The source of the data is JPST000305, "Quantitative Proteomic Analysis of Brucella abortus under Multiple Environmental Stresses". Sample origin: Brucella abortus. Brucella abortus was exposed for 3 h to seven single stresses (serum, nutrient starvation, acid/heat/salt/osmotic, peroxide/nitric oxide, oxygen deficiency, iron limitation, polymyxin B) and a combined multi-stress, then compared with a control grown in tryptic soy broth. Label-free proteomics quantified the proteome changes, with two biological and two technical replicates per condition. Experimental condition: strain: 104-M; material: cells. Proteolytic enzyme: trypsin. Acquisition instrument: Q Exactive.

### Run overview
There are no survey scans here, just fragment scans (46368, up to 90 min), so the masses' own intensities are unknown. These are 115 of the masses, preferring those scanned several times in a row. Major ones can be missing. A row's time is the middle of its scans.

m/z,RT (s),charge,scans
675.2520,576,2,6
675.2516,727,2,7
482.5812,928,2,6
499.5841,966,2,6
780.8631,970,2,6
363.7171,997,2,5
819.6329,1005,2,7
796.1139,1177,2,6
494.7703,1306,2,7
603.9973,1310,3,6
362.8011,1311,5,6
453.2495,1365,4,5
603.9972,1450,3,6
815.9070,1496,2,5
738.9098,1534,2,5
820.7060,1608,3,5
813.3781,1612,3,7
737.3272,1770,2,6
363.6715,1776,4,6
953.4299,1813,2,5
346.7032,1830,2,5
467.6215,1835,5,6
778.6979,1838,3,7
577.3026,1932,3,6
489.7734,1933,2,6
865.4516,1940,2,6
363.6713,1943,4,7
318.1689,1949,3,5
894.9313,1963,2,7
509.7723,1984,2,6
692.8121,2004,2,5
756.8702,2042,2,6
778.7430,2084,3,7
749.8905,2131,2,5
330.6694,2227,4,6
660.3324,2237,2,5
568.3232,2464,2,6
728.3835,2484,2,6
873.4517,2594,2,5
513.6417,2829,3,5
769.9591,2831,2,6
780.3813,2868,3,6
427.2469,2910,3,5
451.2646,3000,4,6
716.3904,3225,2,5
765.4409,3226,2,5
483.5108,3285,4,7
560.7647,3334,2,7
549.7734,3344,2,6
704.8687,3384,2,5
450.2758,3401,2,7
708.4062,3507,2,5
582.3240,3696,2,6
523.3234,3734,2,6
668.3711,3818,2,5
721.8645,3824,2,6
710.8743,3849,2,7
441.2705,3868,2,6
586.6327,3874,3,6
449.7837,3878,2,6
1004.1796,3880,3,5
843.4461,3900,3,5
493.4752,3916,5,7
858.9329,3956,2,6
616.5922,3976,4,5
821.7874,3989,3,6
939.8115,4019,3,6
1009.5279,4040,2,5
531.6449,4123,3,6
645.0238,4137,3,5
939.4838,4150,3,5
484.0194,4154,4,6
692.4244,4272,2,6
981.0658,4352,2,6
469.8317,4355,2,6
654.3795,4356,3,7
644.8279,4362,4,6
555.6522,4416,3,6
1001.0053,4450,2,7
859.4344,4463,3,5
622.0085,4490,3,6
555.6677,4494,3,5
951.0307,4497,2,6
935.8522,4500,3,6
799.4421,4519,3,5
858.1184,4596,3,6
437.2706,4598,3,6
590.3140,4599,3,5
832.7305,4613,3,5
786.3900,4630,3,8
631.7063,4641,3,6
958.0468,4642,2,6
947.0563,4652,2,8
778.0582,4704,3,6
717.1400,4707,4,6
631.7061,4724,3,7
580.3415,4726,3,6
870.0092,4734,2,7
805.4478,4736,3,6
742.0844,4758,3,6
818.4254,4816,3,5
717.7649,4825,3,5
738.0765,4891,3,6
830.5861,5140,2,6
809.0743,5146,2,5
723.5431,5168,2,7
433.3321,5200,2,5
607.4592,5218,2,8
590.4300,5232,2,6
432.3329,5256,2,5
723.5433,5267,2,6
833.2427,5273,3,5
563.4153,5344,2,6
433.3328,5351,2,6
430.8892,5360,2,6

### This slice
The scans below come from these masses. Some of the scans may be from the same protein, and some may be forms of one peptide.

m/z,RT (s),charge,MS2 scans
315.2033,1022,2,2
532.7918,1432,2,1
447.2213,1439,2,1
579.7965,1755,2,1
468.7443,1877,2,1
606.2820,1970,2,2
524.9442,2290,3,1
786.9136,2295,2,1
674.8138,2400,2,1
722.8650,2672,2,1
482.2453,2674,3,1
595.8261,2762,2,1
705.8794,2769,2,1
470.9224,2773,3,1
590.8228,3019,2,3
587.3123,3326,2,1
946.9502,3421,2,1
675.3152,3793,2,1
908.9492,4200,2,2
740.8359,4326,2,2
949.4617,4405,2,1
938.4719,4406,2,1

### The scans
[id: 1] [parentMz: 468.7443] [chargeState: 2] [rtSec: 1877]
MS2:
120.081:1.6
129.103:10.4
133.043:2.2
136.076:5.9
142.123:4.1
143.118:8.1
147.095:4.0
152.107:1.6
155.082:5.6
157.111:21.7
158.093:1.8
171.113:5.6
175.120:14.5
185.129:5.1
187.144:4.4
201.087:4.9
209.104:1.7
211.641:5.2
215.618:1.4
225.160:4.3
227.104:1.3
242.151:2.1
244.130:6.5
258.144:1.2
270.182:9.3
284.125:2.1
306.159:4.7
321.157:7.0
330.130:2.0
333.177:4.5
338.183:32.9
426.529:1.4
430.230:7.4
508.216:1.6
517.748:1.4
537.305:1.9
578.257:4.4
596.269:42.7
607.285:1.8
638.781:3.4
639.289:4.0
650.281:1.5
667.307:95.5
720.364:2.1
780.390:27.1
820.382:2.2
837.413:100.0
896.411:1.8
Call: VGLAEEYR
Chance of being right: 99%
Protein: Glutathione reductase (gor, Q57DB7)
Matched peaks: y7 = 837.413, y5 = 667.307, y4 = 596.269, y2 = 338.183, y6 = 780.390, y1 = 175.120, a2 = 129.103, b3 = 270.182, internal-GL-CO = 143.118, y2-NH3 = 321.157, immonium Y = 136.076, internal-GL = 171.113, internal-LA = 185.129, internal-AE = 201.087, y4-H2O = 578.257, y7-NH3 = 820.382, internal-GLA = 242.151, internal-AEE = 330.130, y1-NH3 = 158.093, y5-NH3 = 650.281

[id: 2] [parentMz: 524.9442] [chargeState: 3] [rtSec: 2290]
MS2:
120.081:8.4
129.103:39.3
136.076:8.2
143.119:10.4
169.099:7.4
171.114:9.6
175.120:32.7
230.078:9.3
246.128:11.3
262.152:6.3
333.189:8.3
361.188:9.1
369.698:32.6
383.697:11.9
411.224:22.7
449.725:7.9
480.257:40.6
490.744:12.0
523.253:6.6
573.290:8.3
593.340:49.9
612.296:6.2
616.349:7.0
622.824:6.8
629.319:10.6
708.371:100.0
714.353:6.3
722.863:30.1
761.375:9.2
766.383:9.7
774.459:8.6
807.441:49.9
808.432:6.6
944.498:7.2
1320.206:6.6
Call: KGLENSHVDIFASR
Chance of being right: 99%
Protein: Glutathione reductase (gor, Q57DB7)
Matched peaks: y6 = 708.371, y5 = 593.340, y7 = 807.441, y4 = 480.257, y1 = 175.120, y13^2 = 722.863, b4-NH3 = 411.224, b9^2 = 490.744, b7^2 = 383.697, b6 = 629.319, internal-GL-CO = 143.119, b7 = 766.383, internal-GL = 171.114, immonium F = 120.081, y10^2 = 573.290, y3 = 333.189, b2-NH3 = 169.099, y8 = 944.498, y2 = 262.152, y13-NH3^2 = 714.353, b6-NH3 = 612.296

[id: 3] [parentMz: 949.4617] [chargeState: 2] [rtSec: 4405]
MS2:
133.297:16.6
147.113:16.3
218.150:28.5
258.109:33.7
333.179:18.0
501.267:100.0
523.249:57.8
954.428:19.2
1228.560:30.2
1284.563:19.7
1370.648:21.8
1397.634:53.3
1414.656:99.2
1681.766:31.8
Call: EGALIWFDQMAIPADAK, carrying a sodium ion in place of a proton (+21.982 Da) at an undetermined site
Chance of being right: 90%
Protein: Putrescine-binding periplasmic protein (BruAb1_1599, Q57BR1)
Matched peaks: y5 = 501.267, y12 = 1414.656, b12 = 1397.634, b3 = 258.109, y11 = 1228.560, y2 = 218.150, b11 = 1284.563, b8 = 954.428, y3 = 333.179, y1 = 147.113

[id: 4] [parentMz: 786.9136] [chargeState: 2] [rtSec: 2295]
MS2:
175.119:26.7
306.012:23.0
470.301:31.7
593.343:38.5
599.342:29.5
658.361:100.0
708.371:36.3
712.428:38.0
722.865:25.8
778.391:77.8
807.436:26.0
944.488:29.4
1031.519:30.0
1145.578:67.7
Same neutral mass as scan 2, at another charge and at about the same time. The peaks in common include that scan's y1, y5, y6, y7, y8 and y13^2.
Call: KGLENSHVDIFASR
Chance of being right: 99%
Protein: Glutathione reductase (gor, Q57DB7)
Matched peaks: prec-NH3^2 = 778.391, y10 = 1145.578, y5 = 593.343, y6 = 708.371, y9 = 1031.519, y8 = 944.488, y1 = 175.119, y7 = 807.436, y13^2 = 722.865

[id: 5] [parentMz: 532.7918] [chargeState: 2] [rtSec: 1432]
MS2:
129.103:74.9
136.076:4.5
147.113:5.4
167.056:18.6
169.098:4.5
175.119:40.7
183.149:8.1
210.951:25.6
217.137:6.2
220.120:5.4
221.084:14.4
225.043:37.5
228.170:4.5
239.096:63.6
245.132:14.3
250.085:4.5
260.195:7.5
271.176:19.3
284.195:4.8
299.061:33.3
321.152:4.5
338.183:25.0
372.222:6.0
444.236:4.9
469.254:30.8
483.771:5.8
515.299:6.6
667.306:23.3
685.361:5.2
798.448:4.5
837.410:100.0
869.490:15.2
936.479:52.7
Relative to scan 1, this peptide measures about 128.09 Da heavier. Shared peaks include that scan's y1, y2, y5 and y7.
Call: KVGLAEEYR
Chance of being right: 99%
Protein: Glutathione reductase (gor, Q57DB7)
Matched peaks: y7 = 837.410, y8 = 936.479, y1 = 175.119, y2 = 338.183, y5 = 667.306, y2-NH3 = 321.152, immonium Y = 136.076, b2 = 228.170
Probably mixed in: VPALQANPQK [z=2] - y1 = 147.113, y3 = 372.222, y6 = 685.361, y7 = 798.448, y8 = 869.490

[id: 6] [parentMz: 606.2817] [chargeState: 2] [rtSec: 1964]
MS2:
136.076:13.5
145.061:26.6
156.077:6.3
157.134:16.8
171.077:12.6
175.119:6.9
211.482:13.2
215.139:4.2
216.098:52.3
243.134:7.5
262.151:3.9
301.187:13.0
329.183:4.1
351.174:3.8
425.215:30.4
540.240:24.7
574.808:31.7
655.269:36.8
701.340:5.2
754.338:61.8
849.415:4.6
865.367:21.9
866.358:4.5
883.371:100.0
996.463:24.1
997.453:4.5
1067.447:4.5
Call: SGAIEVDDYSR
Chance of being right: 99%
Protein: Glutathione reductase (gor, Q57DB7)
Matched peaks: y6 = 754.338, b3 = 216.098, y5 = 655.269, y3 = 425.215, b2 = 145.061, y4 = 540.240, y8 = 996.463, y7-H2O = 865.367, immonium Y = 136.076, a4 = 301.187, internal-IE = 243.134, y1 = 175.119, y7-NH3 = 866.358, internal-IE-CO = 215.139, b4 = 329.183, y2 = 262.151

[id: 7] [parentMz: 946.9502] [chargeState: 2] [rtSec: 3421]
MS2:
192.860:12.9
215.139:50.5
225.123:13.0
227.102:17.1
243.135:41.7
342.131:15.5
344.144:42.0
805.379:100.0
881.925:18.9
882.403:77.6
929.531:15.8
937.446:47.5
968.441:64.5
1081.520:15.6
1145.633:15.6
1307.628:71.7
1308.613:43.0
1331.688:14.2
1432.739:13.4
Call: EILDDPEIYPSDEVMK
Chance of being right: 90%
Protein: Putrescine-binding periplasmic protein (BruAb1_1599, Q57BR1)
Matched peaks: y7 = 805.379, y11 = 1307.628, y8 = 968.441, a2 = 215.139, internal-LDD = 344.144, b2 = 243.135, internal-PE = 227.102, y9 = 1081.520, internal-DPE = 342.131, b2-H2O = 225.123

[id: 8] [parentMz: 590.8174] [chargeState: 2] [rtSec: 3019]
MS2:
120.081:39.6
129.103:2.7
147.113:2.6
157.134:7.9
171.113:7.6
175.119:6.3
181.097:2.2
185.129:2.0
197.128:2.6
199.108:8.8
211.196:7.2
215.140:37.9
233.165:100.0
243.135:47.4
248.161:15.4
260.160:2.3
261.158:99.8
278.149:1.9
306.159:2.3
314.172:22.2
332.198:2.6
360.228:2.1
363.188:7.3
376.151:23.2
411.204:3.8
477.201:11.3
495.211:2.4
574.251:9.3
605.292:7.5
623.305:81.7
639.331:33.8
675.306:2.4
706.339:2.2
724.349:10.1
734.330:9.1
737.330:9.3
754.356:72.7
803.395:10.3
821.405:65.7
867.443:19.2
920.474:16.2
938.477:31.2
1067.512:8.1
Call: LFVPTPYDTK
Chance of being right: 99%
Protein: Putrescine-binding periplasmic protein (BruAb1_1599, Q57BR1)
Matched peaks: a2 = 233.165, b2 = 261.158, y5 = 623.305, y7 = 821.405, immonium F = 120.081, internal-PYD = 376.151, y8 = 920.474, y2 = 248.161, internal-TPYD = 477.201, y7-H2O = 803.395, y6 = 724.349, internal-PTPYD = 574.251, internal-PT = 199.108, internal-PT-CO = 171.113, y5-H2O = 605.292, y3 = 363.188, y7^2 = 411.204, y1-H2O = 129.103, internal-VP = 197.128, y1 = 147.113, y6-H2O = 706.339, internal-PT-H2O = 181.097, b3 = 360.228

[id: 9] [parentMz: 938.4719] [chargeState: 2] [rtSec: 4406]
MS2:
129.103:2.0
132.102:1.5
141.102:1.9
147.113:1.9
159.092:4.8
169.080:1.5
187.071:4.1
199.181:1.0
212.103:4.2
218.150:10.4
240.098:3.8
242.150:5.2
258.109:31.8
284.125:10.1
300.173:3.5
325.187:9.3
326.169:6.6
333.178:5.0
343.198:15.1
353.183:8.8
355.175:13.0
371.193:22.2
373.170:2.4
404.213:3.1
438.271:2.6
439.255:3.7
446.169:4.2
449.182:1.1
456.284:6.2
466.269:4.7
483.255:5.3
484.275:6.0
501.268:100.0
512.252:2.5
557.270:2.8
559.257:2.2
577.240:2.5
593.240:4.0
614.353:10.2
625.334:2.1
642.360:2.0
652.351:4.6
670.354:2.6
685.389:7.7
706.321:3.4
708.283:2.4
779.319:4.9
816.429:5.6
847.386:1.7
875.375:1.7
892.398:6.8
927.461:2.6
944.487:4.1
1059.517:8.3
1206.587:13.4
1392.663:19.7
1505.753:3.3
Relative to scan 3, the neutral mass is about 21.98 Da lighter. Recurring here: that scan's b3, y1, y2, y3 and y5. Shifted by that mass: scan 3's y11 to 1206.587, y12 to 1392.663.
Call: EGALIWFDQMAIPADAK
Chance of being right: 99%
Protein: Putrescine-binding periplasmic protein (BruAb1_1599, Q57BR1)
Matched peaks: y5 = 501.268, b3 = 258.109, b4 = 371.193, y12 = 1392.663, a4 = 343.198, y11 = 1206.587, y2 = 218.150, y6 = 614.353, internal-PAD = 284.125, b4-H2O = 353.183, y10 = 1059.517, y7 = 685.389, a5 = 456.284, b5 = 484.275, y8 = 816.429, y5-H2O = 483.255, internal-GAL = 242.150, y3 = 333.178, immonium W = 159.092, b5-H2O = 466.269, b6-H2O = 652.351, internal-DQMA = 446.169, b2 = 187.071, y9 = 944.487, b3-H2O = 240.098, internal-IW = 300.173, y13 = 1505.753, y4 = 404.213, y9-NH3 = 927.461, b6 = 670.354, internal-WFDQ = 577.240, y1-H2O = 129.103, a6 = 642.360, y1 = 147.113, internal-WFD = 449.182

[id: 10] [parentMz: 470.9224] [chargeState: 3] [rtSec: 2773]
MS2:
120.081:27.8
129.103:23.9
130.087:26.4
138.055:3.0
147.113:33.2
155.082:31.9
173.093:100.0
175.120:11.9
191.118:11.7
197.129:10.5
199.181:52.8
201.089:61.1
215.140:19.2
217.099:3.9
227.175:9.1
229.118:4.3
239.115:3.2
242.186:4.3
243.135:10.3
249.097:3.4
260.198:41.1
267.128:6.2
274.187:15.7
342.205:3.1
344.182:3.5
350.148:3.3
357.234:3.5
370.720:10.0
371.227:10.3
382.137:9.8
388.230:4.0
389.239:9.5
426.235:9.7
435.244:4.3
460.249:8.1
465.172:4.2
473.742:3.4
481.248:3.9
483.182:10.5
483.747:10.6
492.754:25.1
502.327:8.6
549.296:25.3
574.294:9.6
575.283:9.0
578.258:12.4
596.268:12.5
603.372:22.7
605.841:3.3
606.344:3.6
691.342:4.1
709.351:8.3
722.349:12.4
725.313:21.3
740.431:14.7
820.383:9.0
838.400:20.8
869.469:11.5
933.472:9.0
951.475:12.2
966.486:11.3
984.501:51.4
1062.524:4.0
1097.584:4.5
Call: AELIDEHTIELK
Chance of being right: 99%
Protein: Glutathione reductase (gor, Q57DB7)
Matched peaks: a2 = 173.093, b2 = 201.089, internal-LI-CO = 199.181, y8 = 984.501, y2 = 260.198, y1 = 147.113, y1-NH3 = 130.087, y9^2 = 549.296, y8^2 = 492.754, y1-H2O = 129.103, y5 = 603.372, internal-TI = 215.140, y6 = 740.431, y7 = 869.469, y8-H2O = 966.486, y8-H2O^2 = 483.747, internal-TI-H2O = 197.129, internal-DEHT = 483.182, y3-H2O = 371.227, internal-EL = 243.135, y6^2 = 370.720, internal-DEH = 382.137, y7-H2O^2 = 426.235, y3 = 389.239, internal-LI = 227.175, y4 = 502.327, y9 = 1097.584, internal-ID = 229.118, y2-H2O = 242.186, y7^2 = 435.244, y10^2+i = 606.344, internal-TIE = 344.182, y10^2 = 605.841, internal-HT = 239.115, internal-LID = 342.205

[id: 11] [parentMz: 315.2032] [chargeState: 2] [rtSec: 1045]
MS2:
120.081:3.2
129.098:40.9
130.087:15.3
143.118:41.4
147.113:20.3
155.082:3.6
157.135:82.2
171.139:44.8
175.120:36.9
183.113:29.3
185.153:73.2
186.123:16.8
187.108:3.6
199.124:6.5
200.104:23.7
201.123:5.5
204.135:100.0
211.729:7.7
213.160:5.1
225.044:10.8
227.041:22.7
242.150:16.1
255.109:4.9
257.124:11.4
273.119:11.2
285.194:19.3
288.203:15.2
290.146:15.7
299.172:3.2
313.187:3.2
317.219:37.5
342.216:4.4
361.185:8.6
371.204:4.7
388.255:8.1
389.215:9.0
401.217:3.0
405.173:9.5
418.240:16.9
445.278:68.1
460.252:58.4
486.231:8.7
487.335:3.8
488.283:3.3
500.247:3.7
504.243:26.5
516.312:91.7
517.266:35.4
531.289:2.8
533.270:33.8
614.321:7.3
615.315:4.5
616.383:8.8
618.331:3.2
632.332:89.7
Call: LAGAIGK
Chance of being right: 99%
Protein: Glutathione reductase (gor, Q57DB7)
Matched peaks: y2 = 204.135, y6 = 516.312, a2 = 157.135, y5 = 445.278, y3 = 317.219, internal-AGA = 200.104, y1 = 147.113, a4 = 285.194, y2-H2O = 186.123, b3 = 242.150, y1-NH3 = 130.087, y4 = 388.255, y2-NH3 = 187.108, b4 = 313.187, internal-GAIG = 299.172

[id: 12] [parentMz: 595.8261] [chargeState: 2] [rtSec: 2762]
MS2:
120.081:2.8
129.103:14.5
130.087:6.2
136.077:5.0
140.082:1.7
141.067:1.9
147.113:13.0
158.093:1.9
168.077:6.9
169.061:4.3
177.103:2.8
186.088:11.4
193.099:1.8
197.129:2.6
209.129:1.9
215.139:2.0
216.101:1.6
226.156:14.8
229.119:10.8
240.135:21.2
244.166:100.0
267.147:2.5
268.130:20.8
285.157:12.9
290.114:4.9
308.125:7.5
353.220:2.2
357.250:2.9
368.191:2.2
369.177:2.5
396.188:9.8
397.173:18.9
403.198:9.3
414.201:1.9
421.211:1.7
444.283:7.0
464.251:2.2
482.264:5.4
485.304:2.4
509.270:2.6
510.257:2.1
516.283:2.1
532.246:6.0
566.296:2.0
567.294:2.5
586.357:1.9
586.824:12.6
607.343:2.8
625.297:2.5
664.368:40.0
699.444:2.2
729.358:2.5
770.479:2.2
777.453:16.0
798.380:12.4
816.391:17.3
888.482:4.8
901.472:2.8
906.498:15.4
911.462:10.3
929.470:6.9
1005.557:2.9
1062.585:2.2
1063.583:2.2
Call: QGVEIGYSIPK
Chance of being right: 99%
Protein: Putrescine-binding periplasmic protein (BruAb1_1599, Q57BR1)
Matched peaks: y2 = 244.166, y6 = 664.368, b3-NH3 = 268.130, b4-NH3 = 397.173, b8-H2O = 816.391, y7 = 777.453, y8 = 906.498, y2-H2O = 226.156, y1-H2O = 129.103, y1 = 147.113, b3 = 285.157, prec-H2O^2 = 586.824, b2 = 186.088, internal-VE = 229.119, b4-H2O = 396.188, internal-GYS = 308.125, y4 = 444.283, b2-H2O = 168.077, b9-H2O = 929.470, y1-NH3 = 130.087, immonium Y = 136.077, internal-GYS-H2O = 290.114, y8-H2O = 888.482, b2-NH3 = 169.061, y3 = 357.250, y9 = 1005.557, y5 = 607.343, b5-H2O = 509.270, b7-H2O = 729.358, b3-H2O = 267.147, y10+i = 1063.583, y10 = 1062.585, b5-NH3 = 510.257, b6-H2O = 566.296, b4 = 414.201, a2 = 158.093, internal-IGYS = 421.211

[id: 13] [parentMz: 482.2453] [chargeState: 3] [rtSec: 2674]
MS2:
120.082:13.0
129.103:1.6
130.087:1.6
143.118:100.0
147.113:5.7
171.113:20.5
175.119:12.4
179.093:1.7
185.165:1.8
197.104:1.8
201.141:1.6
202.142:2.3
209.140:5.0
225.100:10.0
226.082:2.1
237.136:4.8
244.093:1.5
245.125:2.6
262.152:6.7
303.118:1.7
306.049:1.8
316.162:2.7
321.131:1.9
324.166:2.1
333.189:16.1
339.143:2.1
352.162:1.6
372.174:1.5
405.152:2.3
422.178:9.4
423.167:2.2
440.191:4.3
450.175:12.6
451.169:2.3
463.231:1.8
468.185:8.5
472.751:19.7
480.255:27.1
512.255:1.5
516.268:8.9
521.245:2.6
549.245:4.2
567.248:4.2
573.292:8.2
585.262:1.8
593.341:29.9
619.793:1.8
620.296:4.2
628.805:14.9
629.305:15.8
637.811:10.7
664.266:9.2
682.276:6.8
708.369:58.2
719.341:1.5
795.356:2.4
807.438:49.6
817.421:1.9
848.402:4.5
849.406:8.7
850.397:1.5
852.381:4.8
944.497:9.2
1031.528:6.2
Compared with scan 2, the neutral mass is about 128.10 Da lighter. The peaks in common include that scan's y2, y3, y4, y5, y6, y7, y8 and y10^2.
Call: GLENSHVDIFASR
Chance of being right: 99%
Protein: Glutathione reductase (gor, Q57DB7)
Matched peaks: a2 = 143.118, y6 = 708.369, y7 = 807.438, y5 = 593.341, y4 = 480.255, b2 = 171.113, y8^2 = 472.751, y3 = 333.189, y11-H2O^2+i = 629.305, y11-H2O^2 = 628.805, immonium F = 120.082, y1 = 175.119, y11^2 = 637.811, internal-SH = 225.100, y8 = 944.497, y9^2 = 516.268, internal-ENSH = 468.185, y10^2 = 573.292, y2 = 262.152, y9 = 1031.528, internal-HV-CO = 209.140, internal-HV = 237.136, b8 = 852.381, y3-NH3 = 316.162, y2-NH3 = 245.125, internal-EN-H2O = 226.082, internal-NSH = 339.143, internal-SHV = 324.166, internal-NSH-H2O = 321.131, y4-NH3 = 463.231, internal-SH-CO = 197.104, internal-HVD = 352.162, internal-EN = 244.093, b7-H2O = 719.341

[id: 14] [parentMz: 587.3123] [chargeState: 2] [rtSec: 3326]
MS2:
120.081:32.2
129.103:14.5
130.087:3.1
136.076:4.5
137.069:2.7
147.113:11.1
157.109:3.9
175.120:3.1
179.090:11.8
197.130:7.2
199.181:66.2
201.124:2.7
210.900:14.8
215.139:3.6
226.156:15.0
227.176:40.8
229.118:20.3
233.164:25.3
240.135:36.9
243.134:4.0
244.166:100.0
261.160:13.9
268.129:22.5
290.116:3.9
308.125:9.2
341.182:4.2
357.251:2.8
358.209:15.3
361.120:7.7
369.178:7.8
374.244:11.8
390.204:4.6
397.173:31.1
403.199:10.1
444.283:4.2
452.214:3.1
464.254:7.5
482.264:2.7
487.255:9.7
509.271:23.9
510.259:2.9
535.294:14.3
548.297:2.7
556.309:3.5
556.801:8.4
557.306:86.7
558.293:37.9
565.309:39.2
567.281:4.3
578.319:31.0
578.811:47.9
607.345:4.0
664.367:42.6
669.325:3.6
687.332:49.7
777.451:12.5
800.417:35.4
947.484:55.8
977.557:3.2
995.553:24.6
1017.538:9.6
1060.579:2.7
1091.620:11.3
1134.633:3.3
Compared with scan 12, the neutral mass is about 17.03 Da lighter. The peaks in common include scan 12's y1, y2, y3, y4, y5, y6 and y7. Shifted by that mass: that scan's b3 to 268.129, b4 to 397.173.
Call: (-17.03)-QGVEIGYSIPK
Chance of being right: 99%
Protein: Putrescine-binding periplasmic protein (BruAb1_1599, Q57BR1)
Matched peaks: y2 = 244.166, y6 = 664.367, a3 = 240.135, b4 = 397.173, b3 = 268.129, y2-H2O = 226.156, y1-H2O = 129.103, y7 = 777.451, y1 = 147.113, internal-GYS = 308.125, a4 = 369.178, immonium Y = 136.076, b6 = 567.281, y4 = 444.283, y5 = 607.345, internal-GYS-H2O = 290.116, y1-NH3 = 130.087, b5 = 510.259, y3 = 357.251, a5 = 482.264

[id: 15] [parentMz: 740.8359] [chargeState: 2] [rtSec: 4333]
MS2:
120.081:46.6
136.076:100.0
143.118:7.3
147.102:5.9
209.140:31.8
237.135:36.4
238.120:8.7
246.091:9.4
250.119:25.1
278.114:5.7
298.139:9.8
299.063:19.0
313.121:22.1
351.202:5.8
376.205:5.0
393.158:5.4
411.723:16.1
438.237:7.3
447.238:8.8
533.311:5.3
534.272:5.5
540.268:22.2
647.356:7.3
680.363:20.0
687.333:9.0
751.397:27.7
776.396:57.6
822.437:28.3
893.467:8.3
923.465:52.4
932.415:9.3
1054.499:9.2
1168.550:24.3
Call: HVPEALEFMNYM
Chance of being right: 99%
Protein: Putrescine-binding periplasmic protein (BruAb1_1599, Q57BR1)
Matched peaks: immonium Y = 136.076, b7 = 776.396, b8 = 923.465, immonium F = 120.081, b2 = 237.135, a2 = 209.140, internal-NY-CO = 250.119, b10 = 1168.550, internal-PEALE = 540.268, y2 = 313.121, internal-PEA = 298.139, internal-MN = 246.091, b9 = 1054.499, internal-PEALEF = 687.333, b6 = 647.356, internal-NY = 278.114, b5 = 534.272, internal-FMN = 393.158

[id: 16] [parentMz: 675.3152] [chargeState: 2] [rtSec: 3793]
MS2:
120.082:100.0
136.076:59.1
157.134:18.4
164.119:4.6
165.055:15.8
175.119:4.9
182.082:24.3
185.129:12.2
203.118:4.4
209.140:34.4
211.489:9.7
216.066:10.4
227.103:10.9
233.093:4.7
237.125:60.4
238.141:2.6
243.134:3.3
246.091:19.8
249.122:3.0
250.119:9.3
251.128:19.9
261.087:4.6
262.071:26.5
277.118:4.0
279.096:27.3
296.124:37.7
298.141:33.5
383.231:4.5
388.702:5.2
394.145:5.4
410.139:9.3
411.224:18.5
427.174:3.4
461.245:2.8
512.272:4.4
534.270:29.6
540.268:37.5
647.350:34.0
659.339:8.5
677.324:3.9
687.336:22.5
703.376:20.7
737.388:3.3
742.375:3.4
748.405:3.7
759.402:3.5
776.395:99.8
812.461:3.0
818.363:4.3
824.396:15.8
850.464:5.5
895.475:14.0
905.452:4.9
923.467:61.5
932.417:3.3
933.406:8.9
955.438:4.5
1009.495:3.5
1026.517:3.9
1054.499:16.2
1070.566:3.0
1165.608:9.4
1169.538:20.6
Against scan 15, the neutral mass is about 131.04 Da lighter. Recurring here: scan 15's b5, b6, b7, b8 and b9. Moved by the same mass: scan 15's y2 to 182.082 (y1 here).
Call: HVPEALEFMNY
Chance of being right: 99%
Protein: Putrescine-binding periplasmic protein (BruAb1_1599, Q57BR1)
Matched peaks: immonium F = 120.082, b7 = 776.395, b8 = 923.467, immonium Y = 136.076, y2 = 296.124, internal-PEALE = 540.268, a2 = 209.140, b6 = 647.350, internal-PEA = 298.141, b5 = 534.270, y2-NH3 = 279.096, y1 = 182.082, internal-PEALEF = 687.336, internal-MN = 246.091, internal-PEAL = 411.224, internal-AL-CO = 157.134, b9 = 1054.499, internal-AL = 185.129, internal-PE = 227.103, y3-NH3 = 410.139, b7^2 = 388.702, b8-H2O = 905.452, internal-EF = 277.118, a9 = 1026.517, a7 = 748.405, internal-LE = 243.134, internal-EF-CO = 249.122

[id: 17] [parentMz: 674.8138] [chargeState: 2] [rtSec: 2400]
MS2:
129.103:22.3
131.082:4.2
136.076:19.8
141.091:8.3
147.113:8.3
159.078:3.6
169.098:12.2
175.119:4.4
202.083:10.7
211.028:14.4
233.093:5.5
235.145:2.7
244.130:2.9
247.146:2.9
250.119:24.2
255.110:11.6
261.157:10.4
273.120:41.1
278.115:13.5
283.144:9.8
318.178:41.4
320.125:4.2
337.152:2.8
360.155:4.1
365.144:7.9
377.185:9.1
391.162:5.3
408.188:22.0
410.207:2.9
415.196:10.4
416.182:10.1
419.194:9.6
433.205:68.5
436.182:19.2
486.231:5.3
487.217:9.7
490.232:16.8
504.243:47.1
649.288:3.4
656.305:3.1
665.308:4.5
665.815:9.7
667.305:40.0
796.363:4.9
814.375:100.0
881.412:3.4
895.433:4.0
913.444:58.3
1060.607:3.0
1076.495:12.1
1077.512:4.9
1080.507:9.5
Call: ASNYVFYAN(+0.98)GNK
Chance of being right: 99%
Protein: Putrescine-binding periplasmic protein (BruAb1_1599, Q57BR1)
Matched peaks: y7 = 814.375, y4 = 433.205, y8 = 913.444, y5 = 504.243, y3 = 318.178, b3 = 273.120, y6 = 667.305, internal-NY-CO = 250.119, y1-H2O = 129.103, a4 = 408.188, immonium Y = 136.076, b4 = 436.182, internal-NY = 278.115, b3-H2O = 255.110, internal-SN = 202.083, y2 = 261.157, y4-H2O = 415.196, y4-NH3 = 416.182, y5-NH3 = 487.217, internal-NYV = 377.185, y1 = 147.113, internal-SNY = 365.144, a2 = 131.082, b2 = 159.078, internal-YVF = 410.207, internal-VF = 247.146, y2-NH3 = 244.130

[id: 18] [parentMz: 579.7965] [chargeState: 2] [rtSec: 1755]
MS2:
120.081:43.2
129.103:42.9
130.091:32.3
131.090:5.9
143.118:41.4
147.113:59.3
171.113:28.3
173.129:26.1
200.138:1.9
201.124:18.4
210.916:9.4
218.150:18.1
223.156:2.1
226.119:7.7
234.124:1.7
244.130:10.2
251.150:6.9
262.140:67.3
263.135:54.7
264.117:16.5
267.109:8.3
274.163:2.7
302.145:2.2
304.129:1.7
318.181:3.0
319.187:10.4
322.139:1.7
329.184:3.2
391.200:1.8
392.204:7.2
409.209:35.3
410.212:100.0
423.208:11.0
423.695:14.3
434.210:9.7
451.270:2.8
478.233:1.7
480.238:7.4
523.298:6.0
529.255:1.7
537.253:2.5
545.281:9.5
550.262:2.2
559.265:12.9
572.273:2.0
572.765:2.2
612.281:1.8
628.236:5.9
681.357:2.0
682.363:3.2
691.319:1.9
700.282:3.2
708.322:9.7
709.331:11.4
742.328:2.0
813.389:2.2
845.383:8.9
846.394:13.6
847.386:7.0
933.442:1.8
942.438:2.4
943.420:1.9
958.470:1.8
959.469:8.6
Call: SLLHETMEAK
Chance of being right: 99%
Protein: Glutathione reductase (gor, Q57DB7)
Matched peaks: y1 = 147.113, y1-H2O = 129.103, a2 = 173.129, b2 = 201.124, y2 = 218.150, y6 = 708.322, y7 = 845.383, y3-H2O = 329.184, b4 = 451.270, b6 = 681.357, y2-H2O = 200.138, y8 = 958.470, y4 = 478.233

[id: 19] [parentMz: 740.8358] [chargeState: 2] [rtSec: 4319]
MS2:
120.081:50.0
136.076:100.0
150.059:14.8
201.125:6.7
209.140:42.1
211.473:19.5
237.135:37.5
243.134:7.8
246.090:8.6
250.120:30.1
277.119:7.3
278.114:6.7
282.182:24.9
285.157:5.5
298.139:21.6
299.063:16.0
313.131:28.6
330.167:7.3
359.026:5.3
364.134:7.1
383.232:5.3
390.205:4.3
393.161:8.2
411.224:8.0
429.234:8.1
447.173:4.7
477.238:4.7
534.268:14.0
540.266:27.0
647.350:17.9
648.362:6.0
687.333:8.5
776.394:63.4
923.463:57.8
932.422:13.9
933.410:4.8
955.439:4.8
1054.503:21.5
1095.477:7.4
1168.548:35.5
Same precursor as scan 15 and at about the same time. The peaks in common include that scan's b2, b5, b6, b7, b8, b9 and b10.
Call: HVPEALEFMNYM
Chance of being right: 99%
Protein: Putrescine-binding periplasmic protein (BruAb1_1599, Q57BR1)
Matched peaks: immonium Y = 136.076, b7 = 776.394, b8 = 923.463, immonium F = 120.081, a2 = 209.140, b2 = 237.135, b10 = 1168.548, internal-NY-CO = 250.120, internal-PEALE = 540.266, internal-PEA = 298.139, b9 = 1054.503, b6 = 647.350, y1 = 150.059, b5 = 534.268, internal-MN = 246.090, internal-PEALEF = 687.333, internal-FMN = 393.161, internal-PEAL = 411.224, internal-LE = 243.134, internal-EF = 277.119, internal-NY = 278.114, internal-LEF = 390.205

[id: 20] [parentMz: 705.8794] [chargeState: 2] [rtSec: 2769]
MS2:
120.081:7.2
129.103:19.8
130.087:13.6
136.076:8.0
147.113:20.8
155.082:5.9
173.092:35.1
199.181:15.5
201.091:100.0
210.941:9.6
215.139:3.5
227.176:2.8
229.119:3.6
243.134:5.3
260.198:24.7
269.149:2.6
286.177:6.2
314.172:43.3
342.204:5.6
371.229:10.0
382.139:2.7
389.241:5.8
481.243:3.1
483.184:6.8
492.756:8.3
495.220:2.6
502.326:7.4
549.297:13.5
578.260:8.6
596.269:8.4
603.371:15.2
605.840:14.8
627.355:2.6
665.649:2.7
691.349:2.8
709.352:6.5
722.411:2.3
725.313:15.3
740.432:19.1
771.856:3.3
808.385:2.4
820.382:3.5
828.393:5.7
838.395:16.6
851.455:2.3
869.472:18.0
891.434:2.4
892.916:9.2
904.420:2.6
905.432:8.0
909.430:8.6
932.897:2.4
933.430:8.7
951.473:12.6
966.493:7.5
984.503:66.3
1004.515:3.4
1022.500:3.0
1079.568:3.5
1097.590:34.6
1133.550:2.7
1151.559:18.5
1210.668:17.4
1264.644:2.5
The same neutral mass as scan 10, in a different charge state and at about the same time. Shared peaks include that scan's y5, y6, y7, y8, y8^2, y9, y9^2 and y10^2.
Call: AELIDEHTIELK
Chance of being right: 99%
Protein: Glutathione reductase (gor, Q57DB7)
Matched peaks: b2 = 201.091, y8 = 984.503, b3 = 314.172, a2 = 173.092, y9 = 1097.590, y2 = 260.198, y1 = 147.113, y1-H2O = 129.103, y6 = 740.432, b10 = 1151.559, y7 = 869.472, y10 = 1210.668, internal-LI-CO = 199.181, y5 = 603.371, y10^2 = 605.840, y1-NH3 = 130.087, y9^2 = 549.297, y3-H2O = 371.229, b8 = 909.430, y8^2 = 492.756, y8-H2O = 966.493, y4 = 502.326, internal-DEHT = 483.184, a3 = 286.177, y3 = 389.241, internal-LID = 342.204, internal-EL = 243.134, internal-ID = 229.119, internal-TI = 215.139, y9-H2O = 1079.568, b9-H2O = 1004.515, internal-EHTI = 481.243, internal-LI = 227.176, b10-H2O = 1133.550, internal-DEH = 382.139, internal-IDEH = 495.220, b11 = 1264.644, b7 = 808.385, y7-H2O = 851.455

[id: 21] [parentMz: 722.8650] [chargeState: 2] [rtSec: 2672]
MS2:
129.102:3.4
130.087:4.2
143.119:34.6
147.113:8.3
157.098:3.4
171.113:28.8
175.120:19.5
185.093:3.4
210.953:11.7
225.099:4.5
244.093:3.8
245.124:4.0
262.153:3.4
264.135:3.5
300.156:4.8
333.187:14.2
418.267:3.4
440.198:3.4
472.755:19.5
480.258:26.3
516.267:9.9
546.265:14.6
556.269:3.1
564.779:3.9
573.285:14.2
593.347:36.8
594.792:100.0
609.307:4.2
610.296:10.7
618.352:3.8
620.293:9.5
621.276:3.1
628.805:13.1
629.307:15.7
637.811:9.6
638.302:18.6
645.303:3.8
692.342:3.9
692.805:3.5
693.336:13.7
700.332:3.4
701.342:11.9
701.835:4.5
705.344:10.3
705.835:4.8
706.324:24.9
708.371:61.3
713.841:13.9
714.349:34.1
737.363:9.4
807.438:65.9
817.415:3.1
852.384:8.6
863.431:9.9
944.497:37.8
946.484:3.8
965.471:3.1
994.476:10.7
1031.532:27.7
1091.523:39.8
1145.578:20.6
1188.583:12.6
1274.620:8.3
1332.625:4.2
Same neutral mass as scan 13, at another charge and at about the same time. Shared peaks include that scan's y6, y7, y8, y8^2, y9, y9^2, y10^2 and y11^2.
Call: GLENSHVDIFASR
Chance of being right: 99%
Protein: Glutathione reductase (gor, Q57DB7)
Matched peaks: y7 = 807.438, y6 = 708.371, y8 = 944.497, y5 = 593.347, a2 = 143.119, prec-NH3^2 = 714.349, b2 = 171.113, y9 = 1031.532, y4 = 480.258, y10 = 1145.578, y1 = 175.120, y8^2 = 472.755, b6 = 638.302, y11-NH3^2 = 629.307, y10^2 = 573.285, y3 = 333.187, y11-H2O^2 = 628.805, a6 = 610.296, y9^2 = 516.267, y11^2 = 637.811, b7 = 737.363, b8 = 852.384, y11 = 1274.620, b3 = 300.156, internal-SH = 225.099, y2-NH3 = 245.124, y10-NH3^2 = 564.779, internal-EN = 244.093, y2 = 262.153, b9 = 965.471

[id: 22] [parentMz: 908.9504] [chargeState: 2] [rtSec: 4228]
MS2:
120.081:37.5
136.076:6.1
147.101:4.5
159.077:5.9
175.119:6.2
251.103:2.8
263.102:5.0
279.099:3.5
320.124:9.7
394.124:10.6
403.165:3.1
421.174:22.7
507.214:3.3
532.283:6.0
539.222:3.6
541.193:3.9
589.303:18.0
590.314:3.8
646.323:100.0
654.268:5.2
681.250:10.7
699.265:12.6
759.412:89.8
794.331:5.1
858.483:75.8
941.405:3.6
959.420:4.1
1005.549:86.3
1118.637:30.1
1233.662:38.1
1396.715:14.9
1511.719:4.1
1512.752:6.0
Call: TGFDYDLFVIGGGSGGVR
Chance of being right: 99%
Protein: Glutathione reductase (gor, Q57DB7)
Matched peaks: y8 = 646.323, y9 = 759.412, y11 = 1005.549, y10 = 858.483, y13 = 1233.662, immonium F = 120.081, y12 = 1118.637, b4 = 421.174, y7 = 589.303, y14 = 1396.715, b6 = 699.265, b6-H2O = 681.250, internal-DYD = 394.124, internal-GFD = 320.124, y1 = 175.119, immonium Y = 136.076, y6 = 532.283, b2 = 159.077, b7-H2O = 794.331, internal-FD = 263.102, b8 = 959.420, internal-FDYD = 541.193, b8-H2O = 941.405, internal-DY = 279.099, b4-H2O = 403.165, internal-DY-CO = 251.103

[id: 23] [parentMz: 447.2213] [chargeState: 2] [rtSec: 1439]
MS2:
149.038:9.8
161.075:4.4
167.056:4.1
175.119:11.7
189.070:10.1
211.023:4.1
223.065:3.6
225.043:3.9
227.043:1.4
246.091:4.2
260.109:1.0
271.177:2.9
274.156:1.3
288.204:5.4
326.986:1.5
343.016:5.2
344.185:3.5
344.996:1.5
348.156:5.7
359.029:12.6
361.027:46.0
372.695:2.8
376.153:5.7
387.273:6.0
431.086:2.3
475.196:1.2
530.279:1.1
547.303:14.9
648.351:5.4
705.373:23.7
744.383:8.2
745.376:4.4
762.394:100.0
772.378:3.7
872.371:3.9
Call: MGGTC(+57.02)VIR
Chance of being right: 99%
Protein: Glutathione reductase (gor, Q57DB7)
Matched peaks: y7 = 762.394, y6 = 705.373, y4 = 547.303, y1 = 175.119, b2 = 189.070, y7-H2O = 744.383, y3 = 387.273, y2 = 288.204, y5 = 648.351, a2 = 161.075, b3 = 246.091, y6-H2O^2 = 344.185, y2-NH3 = 271.177, y7-H2O^2 = 372.695, y4^2 = 274.156, y4-NH3 = 530.279, internal-C(+57.02)V = 260.109

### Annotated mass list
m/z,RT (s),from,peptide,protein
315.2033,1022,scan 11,LAGAIGK,gor
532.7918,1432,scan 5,KVGLAEEYR,gor
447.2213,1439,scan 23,MGGTC(+57.02)VIR,gor
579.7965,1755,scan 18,SLLHETMEAK,gor
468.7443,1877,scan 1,VGLAEEYR,gor
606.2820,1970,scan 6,SGAIEVDDYSR,gor
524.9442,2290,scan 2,KGLENSHVDIFASR,gor
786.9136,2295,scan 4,KGLENSHVDIFASR,gor
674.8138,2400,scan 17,ASNYVFYAN(+0.98)GNK,Putrescine-binding periplasmic protein (Q57BR1)
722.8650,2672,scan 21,GLENSHVDIFASR,gor
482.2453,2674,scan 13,GLENSHVDIFASR,gor
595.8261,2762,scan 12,QGVEIGYSIPK,Putrescine-binding periplasmic protein (Q57BR1)
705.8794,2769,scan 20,AELIDEHTIELK,gor
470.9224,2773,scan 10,AELIDEHTIELK,gor
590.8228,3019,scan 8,LFVPTPYDTK,Putrescine-binding periplasmic protein (Q57BR1)
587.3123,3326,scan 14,(-17.03)-QGVEIGYSIPK,Putrescine-binding periplasmic protein (Q57BR1)
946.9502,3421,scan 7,EILDDPEIYPSDEVMK,Putrescine-binding periplasmic protein (Q57BR1)
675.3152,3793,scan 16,HVPEALEFMNY,Putrescine-binding periplasmic protein (Q57BR1)
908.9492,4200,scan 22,TGFDYDLFVIGGGSGGVR,gor
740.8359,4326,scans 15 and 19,HVPEALEFMNYM,Putrescine-binding periplasmic protein (Q57BR1)
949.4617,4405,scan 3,"EGALIWFDQMAIPADAK plus a sodium ion in place of a proton (+21.982 Da), site not determined",Putrescine-binding periplasmic protein (Q57BR1)
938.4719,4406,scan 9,EGALIWFDQMAIPADAK,Putrescine-binding periplasmic protein (Q57BR1)

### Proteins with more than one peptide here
- Scans 1, 2, 4, 5, 6, 10, 11, 13, 18, 20, 21, 22 and 23: 10 peptides of Glutathione reductase (gor, Q57DB7). These scans cover residues 2-19, 23-46, 101-126, 215-224 and 285-295 of its 464 residues.
- Scans 3, 7, 8, 9, 12, 14, 15, 16, 17 and 19: 7 peptides of Putrescine-binding periplasmic protein (BruAb1_1599, Q57BR1). These scans cover residues 257-296, 305-316, 325-340 and 342-351 of its 367 residues.